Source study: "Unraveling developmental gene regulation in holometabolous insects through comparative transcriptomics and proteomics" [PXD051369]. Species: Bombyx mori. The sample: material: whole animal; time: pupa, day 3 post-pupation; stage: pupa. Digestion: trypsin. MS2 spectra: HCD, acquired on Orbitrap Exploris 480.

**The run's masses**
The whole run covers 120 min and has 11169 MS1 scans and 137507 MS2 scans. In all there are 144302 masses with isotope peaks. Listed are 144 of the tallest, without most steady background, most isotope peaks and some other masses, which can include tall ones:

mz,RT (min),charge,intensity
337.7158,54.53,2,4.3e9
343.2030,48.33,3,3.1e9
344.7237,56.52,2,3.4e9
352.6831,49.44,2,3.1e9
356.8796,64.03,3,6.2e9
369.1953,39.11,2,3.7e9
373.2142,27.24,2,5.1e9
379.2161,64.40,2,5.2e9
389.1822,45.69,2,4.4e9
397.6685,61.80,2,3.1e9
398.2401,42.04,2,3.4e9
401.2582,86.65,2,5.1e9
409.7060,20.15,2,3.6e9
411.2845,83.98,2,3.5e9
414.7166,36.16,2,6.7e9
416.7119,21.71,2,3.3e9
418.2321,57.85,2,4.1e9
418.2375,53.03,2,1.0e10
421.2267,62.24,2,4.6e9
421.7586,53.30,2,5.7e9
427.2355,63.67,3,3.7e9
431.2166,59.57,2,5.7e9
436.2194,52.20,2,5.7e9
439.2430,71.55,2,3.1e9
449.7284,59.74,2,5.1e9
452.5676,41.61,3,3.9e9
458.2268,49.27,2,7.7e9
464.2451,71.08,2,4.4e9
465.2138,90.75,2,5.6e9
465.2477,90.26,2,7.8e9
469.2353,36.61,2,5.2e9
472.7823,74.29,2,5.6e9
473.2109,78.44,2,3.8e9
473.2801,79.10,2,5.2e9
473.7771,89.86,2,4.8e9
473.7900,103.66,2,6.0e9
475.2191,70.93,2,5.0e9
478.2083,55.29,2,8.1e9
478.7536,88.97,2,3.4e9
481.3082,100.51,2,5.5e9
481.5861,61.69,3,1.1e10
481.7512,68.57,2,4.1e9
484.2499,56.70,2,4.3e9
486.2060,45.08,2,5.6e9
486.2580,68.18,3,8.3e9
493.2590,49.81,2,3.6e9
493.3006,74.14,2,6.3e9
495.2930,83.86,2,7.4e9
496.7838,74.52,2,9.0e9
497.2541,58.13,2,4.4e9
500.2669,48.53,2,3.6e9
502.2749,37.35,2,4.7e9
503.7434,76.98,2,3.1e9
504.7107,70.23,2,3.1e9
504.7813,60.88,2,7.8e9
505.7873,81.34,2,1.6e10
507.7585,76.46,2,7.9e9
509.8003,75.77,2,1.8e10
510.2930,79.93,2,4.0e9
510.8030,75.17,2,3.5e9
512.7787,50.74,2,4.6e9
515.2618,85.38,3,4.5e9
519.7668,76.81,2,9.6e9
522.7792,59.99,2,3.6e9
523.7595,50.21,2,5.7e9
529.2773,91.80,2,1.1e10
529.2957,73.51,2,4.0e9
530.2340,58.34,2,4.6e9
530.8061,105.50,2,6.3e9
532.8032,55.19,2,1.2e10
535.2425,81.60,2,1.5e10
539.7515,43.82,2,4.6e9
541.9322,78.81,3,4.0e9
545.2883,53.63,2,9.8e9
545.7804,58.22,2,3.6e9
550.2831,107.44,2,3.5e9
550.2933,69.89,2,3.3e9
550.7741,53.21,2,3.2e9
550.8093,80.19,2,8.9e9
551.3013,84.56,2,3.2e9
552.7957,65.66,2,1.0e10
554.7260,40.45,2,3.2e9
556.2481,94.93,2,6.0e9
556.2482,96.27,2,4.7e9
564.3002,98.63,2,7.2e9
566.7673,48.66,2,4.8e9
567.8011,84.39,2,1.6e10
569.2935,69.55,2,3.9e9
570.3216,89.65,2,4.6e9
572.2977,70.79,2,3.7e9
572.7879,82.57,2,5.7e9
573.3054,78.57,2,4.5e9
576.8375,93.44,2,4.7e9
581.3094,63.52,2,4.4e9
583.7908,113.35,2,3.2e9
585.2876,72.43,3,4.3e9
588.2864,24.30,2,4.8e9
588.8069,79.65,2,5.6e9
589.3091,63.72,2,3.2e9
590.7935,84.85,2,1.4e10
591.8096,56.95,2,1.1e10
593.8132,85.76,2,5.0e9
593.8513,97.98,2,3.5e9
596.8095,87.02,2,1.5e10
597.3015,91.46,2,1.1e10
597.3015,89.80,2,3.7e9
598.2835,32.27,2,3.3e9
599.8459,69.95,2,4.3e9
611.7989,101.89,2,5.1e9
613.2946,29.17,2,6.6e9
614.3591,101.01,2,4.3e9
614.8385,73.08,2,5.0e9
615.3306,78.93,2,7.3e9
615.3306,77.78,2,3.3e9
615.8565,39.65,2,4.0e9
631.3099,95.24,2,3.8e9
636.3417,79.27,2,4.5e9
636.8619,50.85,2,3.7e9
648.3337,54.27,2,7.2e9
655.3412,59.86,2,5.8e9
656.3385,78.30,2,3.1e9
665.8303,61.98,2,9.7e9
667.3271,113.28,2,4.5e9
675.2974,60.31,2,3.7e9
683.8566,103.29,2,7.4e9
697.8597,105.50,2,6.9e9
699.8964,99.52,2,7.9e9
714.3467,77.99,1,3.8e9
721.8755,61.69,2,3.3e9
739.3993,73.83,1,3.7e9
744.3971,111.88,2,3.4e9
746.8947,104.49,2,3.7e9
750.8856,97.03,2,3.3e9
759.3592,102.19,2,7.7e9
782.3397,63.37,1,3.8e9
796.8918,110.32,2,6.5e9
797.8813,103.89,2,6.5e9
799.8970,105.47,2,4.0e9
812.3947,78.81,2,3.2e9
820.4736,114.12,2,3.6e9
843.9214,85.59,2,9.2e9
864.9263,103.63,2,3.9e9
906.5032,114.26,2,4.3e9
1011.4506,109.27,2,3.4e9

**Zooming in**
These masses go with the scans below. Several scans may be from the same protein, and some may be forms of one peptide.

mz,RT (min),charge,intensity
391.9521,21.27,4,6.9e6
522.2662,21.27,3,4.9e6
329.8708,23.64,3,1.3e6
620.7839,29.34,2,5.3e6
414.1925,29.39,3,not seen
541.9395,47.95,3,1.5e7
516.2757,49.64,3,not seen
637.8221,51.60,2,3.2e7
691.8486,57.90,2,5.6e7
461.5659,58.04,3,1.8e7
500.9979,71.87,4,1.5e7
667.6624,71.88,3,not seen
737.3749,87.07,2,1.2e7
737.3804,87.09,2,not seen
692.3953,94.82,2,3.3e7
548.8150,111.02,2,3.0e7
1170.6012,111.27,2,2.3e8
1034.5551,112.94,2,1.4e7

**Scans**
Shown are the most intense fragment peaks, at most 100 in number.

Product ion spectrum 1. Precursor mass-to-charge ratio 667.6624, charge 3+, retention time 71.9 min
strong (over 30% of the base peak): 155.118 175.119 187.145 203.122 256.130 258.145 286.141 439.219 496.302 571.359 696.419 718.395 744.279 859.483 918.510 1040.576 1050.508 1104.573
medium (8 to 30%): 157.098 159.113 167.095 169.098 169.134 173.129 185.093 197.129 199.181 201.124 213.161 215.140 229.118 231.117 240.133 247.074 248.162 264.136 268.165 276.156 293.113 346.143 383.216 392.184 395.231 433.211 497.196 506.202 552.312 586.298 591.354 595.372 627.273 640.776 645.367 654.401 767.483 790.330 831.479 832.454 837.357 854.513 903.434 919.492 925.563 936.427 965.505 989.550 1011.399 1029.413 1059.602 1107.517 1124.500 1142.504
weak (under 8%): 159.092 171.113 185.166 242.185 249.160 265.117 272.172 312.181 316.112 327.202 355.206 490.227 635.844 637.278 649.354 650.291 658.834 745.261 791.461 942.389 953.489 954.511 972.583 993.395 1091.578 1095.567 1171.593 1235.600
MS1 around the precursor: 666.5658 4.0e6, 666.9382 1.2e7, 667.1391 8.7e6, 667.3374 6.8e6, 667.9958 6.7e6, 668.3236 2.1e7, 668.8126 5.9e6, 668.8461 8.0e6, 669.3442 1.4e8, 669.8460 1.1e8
Top candidate: SSSHTEDPTSLYTVIAHR, firm, 99%
From: TGF-beta family profile domain-containing protein (A0A8R1WLT1)
Peak annotations: {"696.42": "y6", "175.12": "y1", "859.48": "y7", "744.28": "b7", "496.30": "y4", "595.37": "y5", "1011.40": "b10-H2O", "383.22": "y3", "1029.41": "b10", "506.20": "b10-H2O 2+", "1059.60": "y9", "1124.50": "b11-H2O", "1142.50": "b11", "312.18": "y2", "942.39": "b9"}

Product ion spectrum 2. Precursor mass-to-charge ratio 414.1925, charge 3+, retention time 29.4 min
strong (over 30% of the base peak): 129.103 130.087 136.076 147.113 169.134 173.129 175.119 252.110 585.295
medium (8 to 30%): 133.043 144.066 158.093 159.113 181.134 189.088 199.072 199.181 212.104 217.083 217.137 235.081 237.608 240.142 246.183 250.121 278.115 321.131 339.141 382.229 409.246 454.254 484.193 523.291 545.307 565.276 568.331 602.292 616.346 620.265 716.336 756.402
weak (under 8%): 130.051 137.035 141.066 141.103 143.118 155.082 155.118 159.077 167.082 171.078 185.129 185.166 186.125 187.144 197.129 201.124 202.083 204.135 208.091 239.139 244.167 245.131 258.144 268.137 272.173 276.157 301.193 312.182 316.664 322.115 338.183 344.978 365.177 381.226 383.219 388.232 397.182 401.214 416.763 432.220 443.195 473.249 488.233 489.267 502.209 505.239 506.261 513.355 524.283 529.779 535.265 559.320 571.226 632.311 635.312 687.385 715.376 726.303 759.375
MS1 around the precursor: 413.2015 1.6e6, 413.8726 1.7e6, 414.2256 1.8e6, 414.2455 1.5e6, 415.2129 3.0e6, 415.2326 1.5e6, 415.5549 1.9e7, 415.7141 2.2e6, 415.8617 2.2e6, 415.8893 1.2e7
Top candidate: NHSYSENYVK, firm, 99%
From: TGF-beta family profile domain-containing protein (A0A8R1WLT1)
Peak annotations: {"136.08": "imm Y", "129.10": "y1-H2O", "147.11": "y1", "130.09": "y1-NH3", "252.11": "b2", "246.18": "y2", "339.14": "b3", "235.08": "b2-NH3", "321.13": "b3-H2O", "523.29": "y4", "484.19": "b4-H2O", "409.25": "y3", "571.23": "b5-H2O", "322.12": "b3-NH3", "506.26": "y4-NH3", "635.31": "y5-NH3", "502.21": "b4"}

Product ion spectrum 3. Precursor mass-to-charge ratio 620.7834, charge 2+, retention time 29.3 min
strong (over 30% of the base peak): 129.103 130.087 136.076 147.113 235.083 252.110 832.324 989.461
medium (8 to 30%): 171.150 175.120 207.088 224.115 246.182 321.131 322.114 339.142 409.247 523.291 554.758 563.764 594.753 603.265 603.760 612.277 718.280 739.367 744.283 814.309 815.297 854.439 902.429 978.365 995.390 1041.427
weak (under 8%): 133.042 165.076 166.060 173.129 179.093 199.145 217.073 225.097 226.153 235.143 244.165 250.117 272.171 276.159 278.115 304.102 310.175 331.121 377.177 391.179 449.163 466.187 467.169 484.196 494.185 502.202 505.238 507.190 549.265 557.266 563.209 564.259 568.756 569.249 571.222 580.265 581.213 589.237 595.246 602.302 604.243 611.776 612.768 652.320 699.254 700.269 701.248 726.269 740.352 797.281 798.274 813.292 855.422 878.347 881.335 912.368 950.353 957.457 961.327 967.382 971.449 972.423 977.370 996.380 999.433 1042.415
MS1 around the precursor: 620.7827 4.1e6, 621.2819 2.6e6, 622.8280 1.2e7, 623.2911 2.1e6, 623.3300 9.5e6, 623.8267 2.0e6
The same neutral mass as scan 2, in a different charge state and at about the same time. Recurring here: scan 2's b2, b3, b4, y1, y2, y3 and y4.
Top candidate: NHSYSENYVK, firm, 99%
From: TGF-beta family profile domain-containing protein (A0A8R1WLT1)
Peak annotations: {"136.08": "imm Y", "252.11": "b2", "235.08": "b2-NH3", "989.46": "y8", "147.11": "y1", "129.10": "y1-H2O", "832.32": "b7", "130.09": "y1-NH3", "902.43": "y7", "246.18": "y2", "995.39": "b8", "224.12": "a2", "718.28": "b6", "815.30": "b7-NH3", "739.37": "y6", "563.76": "y9 2+", "612.28": "p-NH3 2+", "339.14": "b3", "207.09": "int(HS-H2O)", "978.37": "b8-NH3", "523.29": "y4", "409.25": "y3", "322.11": "b3-NH3", "814.31": "b7-H2O", "321.13": "b3-H2O", "554.76": "y9-H2O 2+", "700.27": "b6-H2O", "589.24": "b5", "484.20": "b4-H2O", "971.45": "y8-H2O", "611.78": "p-H2O 2+", "225.10": "int(HS)", "977.37": "b8-H2O", "502.20": "b4", "278.12": "int(NY)", "701.25": "b6-NH3", "250.12": "int(NY-CO)", "571.22": "b5-H2O"}

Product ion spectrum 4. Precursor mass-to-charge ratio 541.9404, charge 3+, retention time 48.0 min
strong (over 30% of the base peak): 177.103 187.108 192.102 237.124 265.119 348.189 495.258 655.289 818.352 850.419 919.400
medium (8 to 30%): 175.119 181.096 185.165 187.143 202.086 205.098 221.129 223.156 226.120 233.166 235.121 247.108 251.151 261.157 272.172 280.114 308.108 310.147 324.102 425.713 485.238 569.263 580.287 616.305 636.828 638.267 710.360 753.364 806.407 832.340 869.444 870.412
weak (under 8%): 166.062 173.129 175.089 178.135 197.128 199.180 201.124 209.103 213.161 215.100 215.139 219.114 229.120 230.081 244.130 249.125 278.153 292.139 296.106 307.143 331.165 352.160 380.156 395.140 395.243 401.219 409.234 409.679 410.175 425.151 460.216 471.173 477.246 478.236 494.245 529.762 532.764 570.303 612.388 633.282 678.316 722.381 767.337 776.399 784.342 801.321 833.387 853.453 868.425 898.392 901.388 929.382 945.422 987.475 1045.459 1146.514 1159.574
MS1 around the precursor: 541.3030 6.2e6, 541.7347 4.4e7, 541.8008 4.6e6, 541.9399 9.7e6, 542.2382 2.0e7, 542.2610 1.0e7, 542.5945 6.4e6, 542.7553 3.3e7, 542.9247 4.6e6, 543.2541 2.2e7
Top candidate: GFFITAHPHSQPER, firm, 99%
From: TGF-beta family profile domain-containing protein (A0A8R1WLT1)
Peak annotations: {"192.10": "y3-H2O 2+", "850.42": "y7", "177.10": "a2", "175.12": "y1", "580.29": "y10 2+", "205.10": "b2", "425.71": "y7 2+", "753.36": "y6", "636.83": "y11 2+", "616.31": "y5", "710.36": "y12 2+", "485.24": "y8-H2O 2+", "494.25": "y8 2+", "833.39": "y7-NH3", "987.48": "y8", "401.22": "y3", "529.76": "y9 2+", "1159.57": "y10"}
Looks chimeric with: YTYC(+57.02)FSNK, charge 2, m/z 541.73; its peaks: y2 261.16, b2 265.12, y3 348.19, y4 495.26, y5 655.29, y6 818.35, y7 919.40

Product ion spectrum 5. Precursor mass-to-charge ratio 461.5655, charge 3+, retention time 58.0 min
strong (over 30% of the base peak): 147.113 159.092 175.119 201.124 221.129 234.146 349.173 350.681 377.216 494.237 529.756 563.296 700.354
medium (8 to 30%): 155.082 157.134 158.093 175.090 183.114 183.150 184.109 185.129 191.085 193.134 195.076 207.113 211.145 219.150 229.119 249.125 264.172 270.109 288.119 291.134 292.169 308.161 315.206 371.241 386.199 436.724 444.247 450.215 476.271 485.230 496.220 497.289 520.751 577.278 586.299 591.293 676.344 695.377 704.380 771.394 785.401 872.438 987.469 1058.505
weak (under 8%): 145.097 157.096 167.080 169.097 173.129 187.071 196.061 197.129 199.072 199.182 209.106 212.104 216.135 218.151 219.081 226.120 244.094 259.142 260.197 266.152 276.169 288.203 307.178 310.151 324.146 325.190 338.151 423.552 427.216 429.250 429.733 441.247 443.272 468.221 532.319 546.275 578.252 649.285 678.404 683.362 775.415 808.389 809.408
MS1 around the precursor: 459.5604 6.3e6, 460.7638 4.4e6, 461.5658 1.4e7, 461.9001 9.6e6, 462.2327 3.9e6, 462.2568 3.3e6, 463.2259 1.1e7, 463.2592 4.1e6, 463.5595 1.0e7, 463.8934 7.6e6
Top candidate: NPLADTAHWTTR, firm, 99%
From: TGF-beta family profile domain-containing protein (A0A8R1WLT1)
Peak annotations: {"563.30": "y4", "529.76": "y9 2+", "175.12": "y1", "350.68": "y5 2+", "700.35": "y5", "377.22": "y3", "494.24": "y8 2+", "159.09": "imm W", "183.15": "int(PL-CO)", "436.72": "y7 2+", "771.39": "y6", "586.30": "y10 2+", "987.47": "y8", "157.13": "int(LA-CO)", "872.44": "y7", "386.20": "y6 2+", "195.08": "b2-NH3", "184.11": "a2", "211.15": "int(PL)", "308.16": "b3-NH3", "158.09": "y1-NH3", "1058.51": "y9", "185.13": "int(LA)", "485.23": "y8-H2O 2+", "288.12": "int(ADT)", "270.11": "int(ADT-H2O)", "520.75": "y9-H2O 2+", "276.17": "y2", "423.55": "y11 3+", "212.10": "b2", "324.15": "int(HW)", "187.07": "int(AD)", "259.14": "y2-NH3", "209.11": "int(AH)", "310.15": "int(TAH)", "307.18": "b3-H2O", "325.19": "b3", "546.28": "y4-NH3"}

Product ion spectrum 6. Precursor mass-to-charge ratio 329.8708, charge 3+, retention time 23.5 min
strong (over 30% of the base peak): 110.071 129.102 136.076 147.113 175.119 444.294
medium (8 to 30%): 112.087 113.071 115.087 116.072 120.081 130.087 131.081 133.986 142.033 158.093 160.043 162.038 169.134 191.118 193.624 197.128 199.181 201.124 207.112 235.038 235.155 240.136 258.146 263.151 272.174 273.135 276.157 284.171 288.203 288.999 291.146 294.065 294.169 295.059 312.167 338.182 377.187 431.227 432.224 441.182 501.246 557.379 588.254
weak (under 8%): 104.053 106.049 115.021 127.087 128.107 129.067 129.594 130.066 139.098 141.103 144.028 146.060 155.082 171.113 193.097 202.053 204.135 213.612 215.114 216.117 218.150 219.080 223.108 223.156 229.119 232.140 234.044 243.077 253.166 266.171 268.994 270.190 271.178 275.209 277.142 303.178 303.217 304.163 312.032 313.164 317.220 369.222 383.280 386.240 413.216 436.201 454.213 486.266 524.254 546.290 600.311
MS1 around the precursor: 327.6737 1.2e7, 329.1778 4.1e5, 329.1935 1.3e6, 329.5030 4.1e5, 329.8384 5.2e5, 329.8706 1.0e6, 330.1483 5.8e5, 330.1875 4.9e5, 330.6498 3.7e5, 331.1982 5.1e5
Top candidate: RHHLGVLR, good, 95%
From: TGF-beta family profile domain-containing protein (A0A8R1WLT1)
Peak annotations: {"175.12": "y1", "110.07": "imm H", "444.29": "y4", "431.23": "b3", "294.17": "b2", "557.38": "y5", "112.09": "imm R-NH3", "158.09": "y1-NH3", "207.11": "b3-H2O 2+", "276.16": "b2-H2O", "288.20": "y2", "216.12": "b3 2+", "271.18": "y2-NH3", "413.22": "b3-H2O", "266.17": "a2", "277.14": "b2-NH3"}

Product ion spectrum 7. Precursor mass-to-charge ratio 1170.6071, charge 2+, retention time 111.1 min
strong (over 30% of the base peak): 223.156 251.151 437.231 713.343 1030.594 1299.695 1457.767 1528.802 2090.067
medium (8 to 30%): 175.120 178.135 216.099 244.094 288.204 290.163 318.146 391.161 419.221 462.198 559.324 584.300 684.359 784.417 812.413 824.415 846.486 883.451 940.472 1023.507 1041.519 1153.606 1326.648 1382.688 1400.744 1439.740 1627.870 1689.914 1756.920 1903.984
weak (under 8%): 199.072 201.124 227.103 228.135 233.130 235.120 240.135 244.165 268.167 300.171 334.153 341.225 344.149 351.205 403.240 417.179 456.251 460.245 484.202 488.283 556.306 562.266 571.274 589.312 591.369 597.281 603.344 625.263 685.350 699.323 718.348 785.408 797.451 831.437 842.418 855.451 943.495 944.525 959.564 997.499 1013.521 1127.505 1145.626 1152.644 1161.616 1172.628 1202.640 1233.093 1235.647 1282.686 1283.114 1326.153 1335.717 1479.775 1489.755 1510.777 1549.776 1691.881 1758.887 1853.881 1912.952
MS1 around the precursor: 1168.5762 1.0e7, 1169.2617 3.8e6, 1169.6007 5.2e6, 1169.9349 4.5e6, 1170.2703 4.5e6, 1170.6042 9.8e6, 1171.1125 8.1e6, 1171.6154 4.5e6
Top candidate: HIWFEVAGTPGDASSLLAAELR, firm, 99%
From: TGF-beta family profile domain-containing protein (A0A8R1WLT1)
Peak annotations: {"223.16": "a2", "1299.70": "y13", "251.15": "b2", "1457.77": "y15", "1528.80": "y16", "2090.07": "y20", "1030.59": "y10", "713.34": "b5", "437.23": "b3", "812.41": "b6", "175.12": "y1", "244.09": "int(GDA)", "1627.87": "y17", "883.45": "b7", "1903.98": "y19", "419.22": "b3-H2O", "1756.92": "y18", "1041.52": "b9", "584.30": "b4", "288.20": "y2", "1400.74": "y14", "940.47": "b8", "784.42": "a6", "1023.51": "b9-H2O", "559.32": "y5", "685.35": "a5", "228.14": "int(VAG)", "556.31": "a4", "201.12": "int(SL)", "855.45": "a7", "1202.64": "y12", "1013.52": "a9", "334.15": "int(WF)", "943.50": "y19-H2O 2+", "959.56": "y9", "1145.63": "y11", "488.28": "y4", "300.17": "int(IW)", "562.27": "int(WFEV)"}
Looks chimeric with: YPGLTVLLSVGGDADTEEPEKYNLLLESQQAR, charge 3, m/z 1169.27; its peaks: b3 318.15, y5 589.31, y6 718.35, y7 831.44, y8 944.53

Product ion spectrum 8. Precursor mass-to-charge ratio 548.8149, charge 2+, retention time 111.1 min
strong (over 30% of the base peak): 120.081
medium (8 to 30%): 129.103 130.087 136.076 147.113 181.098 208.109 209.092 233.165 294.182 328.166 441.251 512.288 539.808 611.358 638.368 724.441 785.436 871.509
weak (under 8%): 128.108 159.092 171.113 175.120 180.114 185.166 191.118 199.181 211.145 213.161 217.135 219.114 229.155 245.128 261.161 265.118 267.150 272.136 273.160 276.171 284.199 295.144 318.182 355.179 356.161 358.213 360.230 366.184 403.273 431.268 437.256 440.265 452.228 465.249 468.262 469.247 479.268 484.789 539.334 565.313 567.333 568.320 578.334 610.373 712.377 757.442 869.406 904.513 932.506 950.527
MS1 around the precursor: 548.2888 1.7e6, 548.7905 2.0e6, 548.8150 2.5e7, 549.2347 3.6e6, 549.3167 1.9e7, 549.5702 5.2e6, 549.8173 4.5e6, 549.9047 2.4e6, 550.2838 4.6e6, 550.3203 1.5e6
Top candidate: QPFLVAFFK, firm, 99%
From: TGF-beta family profile domain-containing protein (A0A8R1WLT1)
Peak annotations: {"120.08": "imm F", "294.18": "y2", "512.29": "y4", "147.11": "y1", "611.36": "y5", "441.25": "y3", "785.44": "b7-H2O", "638.37": "b6-H2O", "539.81": "p-H2O 2+", "129.10": "y1-H2O", "208.11": "b2-H2O", "209.09": "b2-NH3", "871.51": "y7", "233.17": "int(FL-CO)", "130.09": "y1-NH3", "724.44": "y6", "567.33": "b5-H2O", "469.25": "b4-NH3", "356.16": "b3-NH3", "318.18": "int(VAF)", "261.16": "int(FL)", "932.51": "b8-H2O", "219.11": "int(AF)", "276.17": "y2-H2O", "267.15": "int(FF-CO)", "468.26": "b4-H2O", "568.32": "b5-NH3", "431.27": "int(FLVA)", "360.23": "int(FLV)", "191.12": "int(AF-CO)", "284.20": "int(LVA)", "366.18": "int(AFF)", "217.14": "int(PF-CO)", "355.18": "b3-H2O", "295.14": "int(FF)", "245.13": "int(PF)", "171.11": "int(VA)", "185.17": "int(LV-CO)", "358.21": "int(PFL)", "465.25": "int(VAFF)", "213.16": "int(LV)", "484.79": "y8 2+"}

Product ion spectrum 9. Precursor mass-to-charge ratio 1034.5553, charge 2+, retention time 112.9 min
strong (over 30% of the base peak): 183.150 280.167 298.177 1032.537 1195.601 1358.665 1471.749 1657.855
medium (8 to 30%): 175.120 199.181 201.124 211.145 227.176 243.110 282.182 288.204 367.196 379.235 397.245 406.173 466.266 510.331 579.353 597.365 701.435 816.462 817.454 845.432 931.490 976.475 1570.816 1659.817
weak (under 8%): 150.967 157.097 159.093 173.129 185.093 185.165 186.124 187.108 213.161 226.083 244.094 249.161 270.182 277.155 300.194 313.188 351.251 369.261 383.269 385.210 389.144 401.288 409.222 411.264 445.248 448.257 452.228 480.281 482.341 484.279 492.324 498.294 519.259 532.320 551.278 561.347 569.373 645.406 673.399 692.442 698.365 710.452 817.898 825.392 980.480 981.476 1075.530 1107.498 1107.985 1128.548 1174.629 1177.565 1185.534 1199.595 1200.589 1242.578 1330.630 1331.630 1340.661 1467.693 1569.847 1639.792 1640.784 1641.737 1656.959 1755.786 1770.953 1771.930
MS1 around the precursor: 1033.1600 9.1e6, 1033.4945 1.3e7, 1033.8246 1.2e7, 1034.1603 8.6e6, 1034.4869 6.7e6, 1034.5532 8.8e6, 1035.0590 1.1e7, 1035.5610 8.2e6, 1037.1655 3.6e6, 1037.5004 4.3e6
Top candidate: LSPISVLYYTDDSNVILR, firm, 99%
From: TGF-beta family profile domain-containing protein (A0A8R1WLT1)
Peak annotations: {"1358.67": "y11", "1471.75": "y12", "1195.60": "y10", "183.15": "int(PI-CO)", "1032.54": "y9", "280.17": "b3-H2O", "298.18": "b3", "1657.86": "y14", "701.44": "y6", "175.12": "y1", "211.15": "int(PI)", "816.46": "y7", "1570.82": "y13", "199.18": "int(IL-CO)", "931.49": "y8", "579.35": "b6-H2O", "397.25": "int(PISV)", "597.37": "b6", "510.33": "int(PISVL)", "288.20": "y2", "201.12": "b2", "227.18": "int(IL)", "282.18": "int(ISV-H2O)", "401.29": "y3", "411.26": "b4", "383.27": "a4", "300.19": "int(ISV)", "277.16": "int(LY)", "480.28": "b5-H2O", "173.13": "a2", "187.11": "int(SV)", "185.09": "int(SP)", "673.40": "int(PISVLY)", "498.29": "b5", "270.18": "a3", "1340.66": "y11-H2O", "692.44": "b7-H2O", "249.16": "int(LY-CO)", "385.21": "int(SPIS)", "213.16": "int(VL)", "710.45": "b7", "569.37": "a6", "157.10": "int(SP-CO)", "185.17": "int(VL-CO)"}

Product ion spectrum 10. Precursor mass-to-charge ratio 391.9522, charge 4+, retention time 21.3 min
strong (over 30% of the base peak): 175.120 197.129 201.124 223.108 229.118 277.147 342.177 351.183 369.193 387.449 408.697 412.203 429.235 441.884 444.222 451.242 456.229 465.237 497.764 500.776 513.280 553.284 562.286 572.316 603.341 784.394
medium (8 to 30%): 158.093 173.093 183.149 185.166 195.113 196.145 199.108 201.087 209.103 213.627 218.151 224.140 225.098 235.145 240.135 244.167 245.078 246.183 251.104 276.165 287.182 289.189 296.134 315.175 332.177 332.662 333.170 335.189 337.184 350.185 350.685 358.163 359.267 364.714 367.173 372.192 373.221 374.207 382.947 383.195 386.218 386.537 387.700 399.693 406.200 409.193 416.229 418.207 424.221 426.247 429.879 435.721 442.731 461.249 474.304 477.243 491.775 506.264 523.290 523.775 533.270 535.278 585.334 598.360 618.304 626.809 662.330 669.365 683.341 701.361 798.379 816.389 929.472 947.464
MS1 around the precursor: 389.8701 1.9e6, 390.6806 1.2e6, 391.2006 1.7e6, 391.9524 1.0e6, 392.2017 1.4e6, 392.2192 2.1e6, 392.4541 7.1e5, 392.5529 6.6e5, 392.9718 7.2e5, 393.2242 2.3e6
Top candidate: QLAEEHEQARPTR, firm, 99%
From: TGF-beta family profile domain-containing protein (A0A8R1WLT1)
Peak annotations: {"553.28": "y9-H2O 2+", "175.12": "y1", "429.24": "y7 2+", "497.76": "y8 2+", "562.29": "y9 2+", "387.45": "p-H2O 4+", "441.88": "y11 3+", "332.18": "y8 3+", "387.70": "p-NH3 4+", "373.22": "y3", "626.81": "y10 2+", "364.71": "y6 2+", "158.09": "y1-NH3", "418.21": "y10 3+", "276.17": "y2", "426.25": "int(ARPT)", "424.22": "b4-H2O", "224.14": "b2-H2O", "662.33": "y11 2+"}

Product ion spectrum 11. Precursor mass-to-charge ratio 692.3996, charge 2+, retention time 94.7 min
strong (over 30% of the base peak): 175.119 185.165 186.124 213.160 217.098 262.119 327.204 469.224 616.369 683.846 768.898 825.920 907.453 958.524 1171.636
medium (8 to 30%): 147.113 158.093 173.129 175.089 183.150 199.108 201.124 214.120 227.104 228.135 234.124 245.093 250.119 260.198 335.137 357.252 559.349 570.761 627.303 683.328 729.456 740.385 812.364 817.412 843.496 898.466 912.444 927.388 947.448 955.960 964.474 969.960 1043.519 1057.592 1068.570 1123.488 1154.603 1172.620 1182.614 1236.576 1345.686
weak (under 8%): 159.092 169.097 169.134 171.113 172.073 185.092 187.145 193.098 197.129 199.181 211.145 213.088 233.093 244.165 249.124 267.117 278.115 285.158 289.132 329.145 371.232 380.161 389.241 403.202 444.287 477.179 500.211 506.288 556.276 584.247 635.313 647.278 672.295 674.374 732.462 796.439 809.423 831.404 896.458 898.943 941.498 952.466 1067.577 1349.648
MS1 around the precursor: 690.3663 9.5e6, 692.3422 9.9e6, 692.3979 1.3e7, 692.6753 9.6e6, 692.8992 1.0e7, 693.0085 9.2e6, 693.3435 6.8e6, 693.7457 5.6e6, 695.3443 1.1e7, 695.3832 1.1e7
Top candidate: VINVDNLGGLELK, firm, 99%
From: TGF-beta family profile domain-containing protein (A0A8R1WLT1)
Peak annotations: {"185.17": "a2", "958.52": "y9", "1171.64": "y11", "213.16": "b2", "327.20": "b3", "616.37": "y6", "1057.59": "y10", "147.11": "y1", "843.50": "y8", "228.14": "int(LGG)", "260.20": "y2", "729.46": "y7", "1154.60": "y11-NH3", "559.35": "y5", "285.16": "int(NLG)", "329.15": "int(NVD)", "389.24": "y3", "941.50": "y9-NH3", "371.23": "y3-H2O"}

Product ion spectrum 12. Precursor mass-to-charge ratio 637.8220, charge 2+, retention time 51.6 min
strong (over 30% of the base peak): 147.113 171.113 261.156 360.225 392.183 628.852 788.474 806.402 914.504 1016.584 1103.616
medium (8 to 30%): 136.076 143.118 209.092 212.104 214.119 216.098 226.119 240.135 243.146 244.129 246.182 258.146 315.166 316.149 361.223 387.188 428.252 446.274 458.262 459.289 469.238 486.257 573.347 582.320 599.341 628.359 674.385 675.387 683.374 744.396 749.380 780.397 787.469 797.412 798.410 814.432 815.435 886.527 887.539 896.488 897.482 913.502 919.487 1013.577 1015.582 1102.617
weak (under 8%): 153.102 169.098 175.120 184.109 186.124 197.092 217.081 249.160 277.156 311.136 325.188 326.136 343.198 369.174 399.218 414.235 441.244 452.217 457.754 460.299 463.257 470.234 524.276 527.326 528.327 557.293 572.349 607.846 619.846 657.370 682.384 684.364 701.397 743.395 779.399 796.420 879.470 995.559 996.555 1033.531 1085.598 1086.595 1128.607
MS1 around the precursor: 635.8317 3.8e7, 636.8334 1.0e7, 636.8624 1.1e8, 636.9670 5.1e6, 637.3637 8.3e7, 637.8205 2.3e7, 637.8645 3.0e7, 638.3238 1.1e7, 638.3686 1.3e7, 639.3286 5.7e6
Top candidate: SGPNLGSTDLGTR, good, 90%
From: TGF-beta family profile domain-containing protein (A0A8R1WLT1)
Peak annotations: {"806.40": "y8", "919.49": "y9", "469.24": "b5", "446.27": "y4", "749.38": "y7", "214.12": "a3", "1033.53": "y10", "175.12": "y1", "441.24": "a5", "452.22": "b5-NH3"}

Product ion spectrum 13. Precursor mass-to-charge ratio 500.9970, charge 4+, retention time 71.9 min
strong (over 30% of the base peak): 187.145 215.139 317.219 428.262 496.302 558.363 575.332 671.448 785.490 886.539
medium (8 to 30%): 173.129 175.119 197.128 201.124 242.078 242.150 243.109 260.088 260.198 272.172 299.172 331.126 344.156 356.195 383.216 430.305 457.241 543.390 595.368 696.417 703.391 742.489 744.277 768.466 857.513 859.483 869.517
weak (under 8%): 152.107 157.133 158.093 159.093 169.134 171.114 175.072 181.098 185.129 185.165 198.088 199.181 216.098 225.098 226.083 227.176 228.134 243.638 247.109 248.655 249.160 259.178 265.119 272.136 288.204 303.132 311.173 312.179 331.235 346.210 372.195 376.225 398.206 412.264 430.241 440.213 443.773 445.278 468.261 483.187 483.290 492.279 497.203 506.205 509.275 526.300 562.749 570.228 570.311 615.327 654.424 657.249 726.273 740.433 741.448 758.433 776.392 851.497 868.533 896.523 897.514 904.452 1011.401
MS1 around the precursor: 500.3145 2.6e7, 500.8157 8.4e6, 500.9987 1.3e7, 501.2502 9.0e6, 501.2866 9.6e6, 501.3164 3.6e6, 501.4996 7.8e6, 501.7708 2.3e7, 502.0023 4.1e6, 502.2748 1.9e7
The same neutral mass as scan 1, in a different charge state and at about the same time. Shared peaks include scan 1's b7, y1, y2, y3, y4, y5, y6 and y7.
Top candidate: SSSHTEDPTSLYTVIAHR, firm, 99%
From: TGF-beta family profile domain-containing protein (A0A8R1WLT1)
Peak annotations: {"496.30": "y4", "175.12": "y1", "383.22": "y3", "744.28": "b7", "696.42": "y6", "595.37": "y5", "859.48": "y7", "312.18": "y2", "506.21": "b10-H2O 2+", "430.24": "y7 2+", "726.27": "b7-H2O", "1011.40": "b10-H2O", "158.09": "y1-NH3", "175.07": "b2", "248.66": "y4 2+", "562.75": "b11-H2O 2+"}
Looks chimeric with: ITNQLLGLK, charge 2, m/z 500.31; its peaks: b2 215.14, y2 260.20, y3 317.22, y4 430.31, b4 457.24, y5 543.39, y6 671.45, b7 740.43, y7 785.49, y8 886.54

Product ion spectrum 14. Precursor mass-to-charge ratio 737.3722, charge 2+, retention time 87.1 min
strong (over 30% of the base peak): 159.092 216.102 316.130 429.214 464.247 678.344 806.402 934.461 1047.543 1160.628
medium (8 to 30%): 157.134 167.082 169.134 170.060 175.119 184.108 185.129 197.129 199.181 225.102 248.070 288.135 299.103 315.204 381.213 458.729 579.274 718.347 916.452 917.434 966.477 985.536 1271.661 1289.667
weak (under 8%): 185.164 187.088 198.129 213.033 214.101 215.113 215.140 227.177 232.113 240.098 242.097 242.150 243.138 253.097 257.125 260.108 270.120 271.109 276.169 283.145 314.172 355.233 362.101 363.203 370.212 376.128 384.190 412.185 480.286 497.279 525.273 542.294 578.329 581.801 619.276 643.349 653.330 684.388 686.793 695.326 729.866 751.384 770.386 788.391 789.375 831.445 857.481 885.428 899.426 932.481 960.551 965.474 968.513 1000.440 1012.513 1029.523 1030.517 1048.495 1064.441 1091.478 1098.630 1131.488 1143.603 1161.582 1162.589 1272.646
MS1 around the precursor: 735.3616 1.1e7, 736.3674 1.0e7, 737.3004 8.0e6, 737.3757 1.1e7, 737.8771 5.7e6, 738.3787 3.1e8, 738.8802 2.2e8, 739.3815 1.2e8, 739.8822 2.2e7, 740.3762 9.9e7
Top candidate: SC(+57.02)QIQTLYVSFK, good, 90%
From: TGF-beta family profile domain-containing protein (A0A8R1WLT1)
Peak annotations: {"248.07": "b2", "985.54": "y8", "381.21": "y3", "376.13": "b3", "363.20": "y3-H2O", "857.48": "y7", "1098.63": "y9", "643.35": "y5", "968.51": "y8-NH3", "480.29": "y4", "370.21": "y6-NH3 2+"}

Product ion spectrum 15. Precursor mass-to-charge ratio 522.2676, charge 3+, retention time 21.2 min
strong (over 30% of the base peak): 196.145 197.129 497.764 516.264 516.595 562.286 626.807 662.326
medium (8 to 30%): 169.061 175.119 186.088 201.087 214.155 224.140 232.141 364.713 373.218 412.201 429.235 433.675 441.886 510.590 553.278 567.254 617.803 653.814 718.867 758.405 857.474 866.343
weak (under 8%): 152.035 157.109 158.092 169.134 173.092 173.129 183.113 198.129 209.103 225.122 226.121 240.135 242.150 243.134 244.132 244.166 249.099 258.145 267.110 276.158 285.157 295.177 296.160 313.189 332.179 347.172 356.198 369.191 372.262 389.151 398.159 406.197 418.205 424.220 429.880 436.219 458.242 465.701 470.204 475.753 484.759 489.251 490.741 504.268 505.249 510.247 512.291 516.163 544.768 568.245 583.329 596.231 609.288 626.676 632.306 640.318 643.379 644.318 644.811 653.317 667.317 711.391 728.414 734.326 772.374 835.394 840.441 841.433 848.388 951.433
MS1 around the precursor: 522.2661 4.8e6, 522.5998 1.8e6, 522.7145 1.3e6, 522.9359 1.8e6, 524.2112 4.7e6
The same neutral mass as scan 10, at another charge and at about the same time. Shared peaks include that scan's y6 2+, y7 2+, y8 2+, y9 2+, y10 2+, y10 3+, y11 2+ and y11 3+.
Top candidate: QLAEEHEQARPTR, firm, 99%
From: TGF-beta family profile domain-containing protein (A0A8R1WLT1)
Peak annotations: {"662.33": "y11 2+", "516.60": "p-NH3 3+", "516.26": "p-H2O 3+", "497.76": "y8 2+", "562.29": "y9 2+", "626.81": "y10 2+", "214.16": "a2", "175.12": "y1", "429.24": "y7 2+", "718.87": "y12 2+", "441.89": "y11 3+", "224.14": "b2-H2O", "653.81": "y11-NH3 2+", "201.09": "int(AE)", "364.71": "y6 2+", "553.28": "y9-H2O 2+", "373.22": "y3", "617.80": "y10-H2O 2+", "225.12": "b2-NH3", "489.25": "y8-NH3 2+", "296.16": "b3-NH3", "242.15": "b2", "840.44": "y7-NH3", "158.09": "y1-NH3", "173.09": "int(AE-CO)", "653.32": "y11-H2O 2+", "267.11": "int(EH)", "711.39": "y6-NH3", "418.21": "y10 3+", "728.41": "y6", "295.18": "b3-H2O", "583.33": "y5-NH3", "313.19": "b3", "249.10": "int(EH-H2O)", "424.22": "b4-H2O", "157.11": "y1-H2O", "512.29": "y4-NH3"}

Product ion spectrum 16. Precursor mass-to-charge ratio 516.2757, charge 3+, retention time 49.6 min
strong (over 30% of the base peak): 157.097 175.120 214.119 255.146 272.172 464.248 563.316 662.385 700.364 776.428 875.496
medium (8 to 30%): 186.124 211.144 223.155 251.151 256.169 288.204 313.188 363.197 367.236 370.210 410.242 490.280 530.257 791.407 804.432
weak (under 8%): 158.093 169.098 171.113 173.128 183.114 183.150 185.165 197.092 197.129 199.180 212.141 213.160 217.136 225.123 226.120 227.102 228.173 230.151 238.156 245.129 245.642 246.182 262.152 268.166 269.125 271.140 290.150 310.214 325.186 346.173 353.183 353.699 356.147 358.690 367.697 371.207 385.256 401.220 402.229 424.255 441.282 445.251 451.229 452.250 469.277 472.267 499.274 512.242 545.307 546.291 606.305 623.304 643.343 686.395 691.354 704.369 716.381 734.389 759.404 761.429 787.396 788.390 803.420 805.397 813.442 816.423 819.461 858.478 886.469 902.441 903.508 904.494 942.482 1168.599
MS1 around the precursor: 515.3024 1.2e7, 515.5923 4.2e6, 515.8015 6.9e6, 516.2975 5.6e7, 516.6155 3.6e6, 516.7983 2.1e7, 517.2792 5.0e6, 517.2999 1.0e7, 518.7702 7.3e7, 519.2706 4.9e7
Top candidate: HIKPEEIGLEEPR, good, 90%
From: TGF-beta family profile domain-containing protein (A0A8R1WLT1)
Peak annotations: {"700.36": "y6", "255.15": "y2-NH3", "272.17": "y2", "175.12": "y1", "530.26": "y4", "251.15": "b2", "223.16": "a2", "158.09": "y1-NH3", "734.39": "b6", "401.22": "y3", "367.70": "b6 2+", "643.34": "y5", "886.47": "b8-H2O", "813.44": "y7", "356.15": "int(PEE)", "942.48": "y8", "904.49": "b8", "512.24": "y4-H2O", "716.38": "b6-H2O", "1168.60": "y10", "358.69": "b6-H2O 2+"}
Looks chimeric with: GVVNVVTTSR, charge 2, m/z 516.30; its peaks: b2 157.10, y2 262.15, y3 363.20, b4 370.21, y4 464.25, b5 469.28, y5 563.32, y6 662.39, y7 776.43, y8 875.50

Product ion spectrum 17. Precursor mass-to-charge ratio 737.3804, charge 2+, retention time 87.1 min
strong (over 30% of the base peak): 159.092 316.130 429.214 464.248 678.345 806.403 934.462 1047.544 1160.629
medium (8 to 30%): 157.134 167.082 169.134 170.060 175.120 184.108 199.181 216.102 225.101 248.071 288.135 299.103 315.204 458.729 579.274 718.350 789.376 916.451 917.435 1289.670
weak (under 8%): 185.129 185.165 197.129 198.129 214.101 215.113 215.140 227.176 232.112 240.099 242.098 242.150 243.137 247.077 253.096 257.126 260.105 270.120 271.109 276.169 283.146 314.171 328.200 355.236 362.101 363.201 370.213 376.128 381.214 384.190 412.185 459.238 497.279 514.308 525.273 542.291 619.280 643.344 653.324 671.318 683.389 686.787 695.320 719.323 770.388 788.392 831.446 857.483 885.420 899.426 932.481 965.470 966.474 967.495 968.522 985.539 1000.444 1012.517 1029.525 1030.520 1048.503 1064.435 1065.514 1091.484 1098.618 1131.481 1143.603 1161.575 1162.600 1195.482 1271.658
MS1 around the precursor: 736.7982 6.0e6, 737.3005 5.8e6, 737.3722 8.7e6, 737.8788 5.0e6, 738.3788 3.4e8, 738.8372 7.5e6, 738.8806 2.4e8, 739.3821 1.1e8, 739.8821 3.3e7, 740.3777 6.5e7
Same precursor as scan 14 and at about the same time. The peaks in common include that scan's b2, b3, y3, y5, y7, y8 and y9.
Top candidate: SC(+57.02)QIQTLYVSFK, good, 90%
From: TGF-beta family profile domain-containing protein (A0A8R1WLT1)
Peak annotations: {"248.07": "b2", "363.20": "y3-H2O", "376.13": "b3", "381.21": "y3", "985.54": "y8", "857.48": "y7", "1098.62": "y9", "643.34": "y5", "968.52": "y8-NH3"}
Looks chimeric with: WELLQQVDTSTR, charge 2, m/z 738.37; its peaks: y1 175.12, y2 276.17, b2 316.13, b3 429.21, y4 464.25, y5 579.27, y6 678.35, y7 806.40, y8 934.46, b8 1012.52, y9 1047.54, y10 1160.63, y11 1289.67

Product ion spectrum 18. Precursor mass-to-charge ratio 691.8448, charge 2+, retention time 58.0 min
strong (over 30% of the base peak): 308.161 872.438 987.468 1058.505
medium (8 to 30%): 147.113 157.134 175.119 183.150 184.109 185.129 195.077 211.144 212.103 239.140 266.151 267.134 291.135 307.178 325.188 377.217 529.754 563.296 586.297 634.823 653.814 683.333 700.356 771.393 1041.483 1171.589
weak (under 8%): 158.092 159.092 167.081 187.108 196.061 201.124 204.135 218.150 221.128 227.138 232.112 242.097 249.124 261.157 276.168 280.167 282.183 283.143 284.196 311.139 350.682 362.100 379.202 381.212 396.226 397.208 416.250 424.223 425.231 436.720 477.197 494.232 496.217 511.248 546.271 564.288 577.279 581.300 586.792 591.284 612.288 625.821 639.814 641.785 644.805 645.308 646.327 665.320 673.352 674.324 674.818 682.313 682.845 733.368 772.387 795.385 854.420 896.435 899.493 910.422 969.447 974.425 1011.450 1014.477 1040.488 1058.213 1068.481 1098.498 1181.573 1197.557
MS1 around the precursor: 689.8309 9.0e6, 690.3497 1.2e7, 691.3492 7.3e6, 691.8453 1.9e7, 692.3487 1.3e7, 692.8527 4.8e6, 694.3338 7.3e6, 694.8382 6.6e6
Same neutral mass as scan 5, in a different charge state and at about the same time. Shared peaks include that scan's y6, y7, y7 2+, y8, y8 2+, y9, y9 2+ and y10 2+.
Top candidate: NPLADTAHWTTR, firm, 99%
From: TGF-beta family profile domain-containing protein (A0A8R1WLT1)
Peak annotations: {"1058.51": "y9", "987.47": "y8", "872.44": "y7", "308.16": "b3-NH3", "1171.59": "y10", "325.19": "b3", "700.36": "y5", "634.82": "y11 2+", "212.10": "b2", "563.30": "y4", "184.11": "a2", "771.39": "y6", "211.14": "int(PL)", "157.13": "int(LA-CO)", "175.12": "y1", "183.15": "int(PL-CO)", "307.18": "b3-H2O", "185.13": "int(LA)", "529.75": "y9 2+", "377.22": "y3", "683.33": "b7", "195.08": "b2-NH3", "586.30": "y10 2+", "1041.48": "y9-NH3", "1040.49": "y9-H2O", "396.23": "b4", "397.21": "int(PLAD)", "682.85": "p-H2O 2+", "625.82": "y11-H2O 2+", "379.20": "b4-NH3", "494.23": "y8 2+", "282.18": "int(PLA)", "276.17": "y2", "969.45": "y8-H2O", "158.09": "y1-NH3", "159.09": "imm W", "436.72": "y7 2+", "546.27": "y4-NH3", "665.32": "b7-H2O", "854.42": "y7-H2O", "511.25": "b5"}

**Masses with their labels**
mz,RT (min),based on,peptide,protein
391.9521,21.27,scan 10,QLAEEHEQARPTR,TGF-beta family profile domain-containing protein (A0A8R1WLT1)
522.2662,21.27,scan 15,QLAEEHEQARPTR,TGF-beta family profile domain-containing protein (A0A8R1WLT1)
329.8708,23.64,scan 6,RHHLGVLR,TGF-beta family profile domain-containing protein (A0A8R1WLT1)
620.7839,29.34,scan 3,NHSYSENYVK,TGF-beta family profile domain-containing protein (A0A8R1WLT1)
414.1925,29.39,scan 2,NHSYSENYVK,TGF-beta family profile domain-containing protein (A0A8R1WLT1)
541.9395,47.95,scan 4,GFFITAHPHSQPER,TGF-beta family profile domain-containing protein (A0A8R1WLT1)
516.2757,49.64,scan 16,HIKPEEIGLEEPR,TGF-beta family profile domain-containing protein (A0A8R1WLT1)
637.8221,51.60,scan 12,SGPNLGSTDLGTR,TGF-beta family profile domain-containing protein (A0A8R1WLT1)
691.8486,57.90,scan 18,NPLADTAHWTTR,TGF-beta family profile domain-containing protein (A0A8R1WLT1)
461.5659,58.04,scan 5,NPLADTAHWTTR,TGF-beta family profile domain-containing protein (A0A8R1WLT1)
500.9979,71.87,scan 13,SSSHTEDPTSLYTVIAHR,TGF-beta family profile domain-containing protein (A0A8R1WLT1)
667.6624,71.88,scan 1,SSSHTEDPTSLYTVIAHR,TGF-beta family profile domain-containing protein (A0A8R1WLT1)
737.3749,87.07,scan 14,SC(+57.02)QIQTLYVSFK,TGF-beta family profile domain-containing protein (A0A8R1WLT1)
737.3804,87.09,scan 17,SC(+57.02)QIQTLYVSFK,TGF-beta family profile domain-containing protein (A0A8R1WLT1)
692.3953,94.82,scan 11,VINVDNLGGLELK,TGF-beta family profile domain-containing protein (A0A8R1WLT1)
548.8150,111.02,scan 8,QPFLVAFFK,TGF-beta family profile domain-containing protein (A0A8R1WLT1)
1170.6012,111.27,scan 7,HIWFEVAGTPGDASSLLAAELR,TGF-beta family profile domain-containing protein (A0A8R1WLT1)
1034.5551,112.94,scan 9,LSPISVLYYTDDSNVILR,TGF-beta family profile domain-containing protein (A0A8R1WLT1)

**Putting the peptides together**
- Scans 1, 2, 3, 4, 5, 6, 7, 8, 9, 10, 11, 12, 13, 14, 15, 16, 17 and 18: 13 peptides of TGF-beta family profile domain-containing protein (A0A8R1WLT1). These scans cover residues 85-97, 124-131, 137-158, 162-192, 227-253, 261-282, 292-325 and 386-403 of its 416 residues.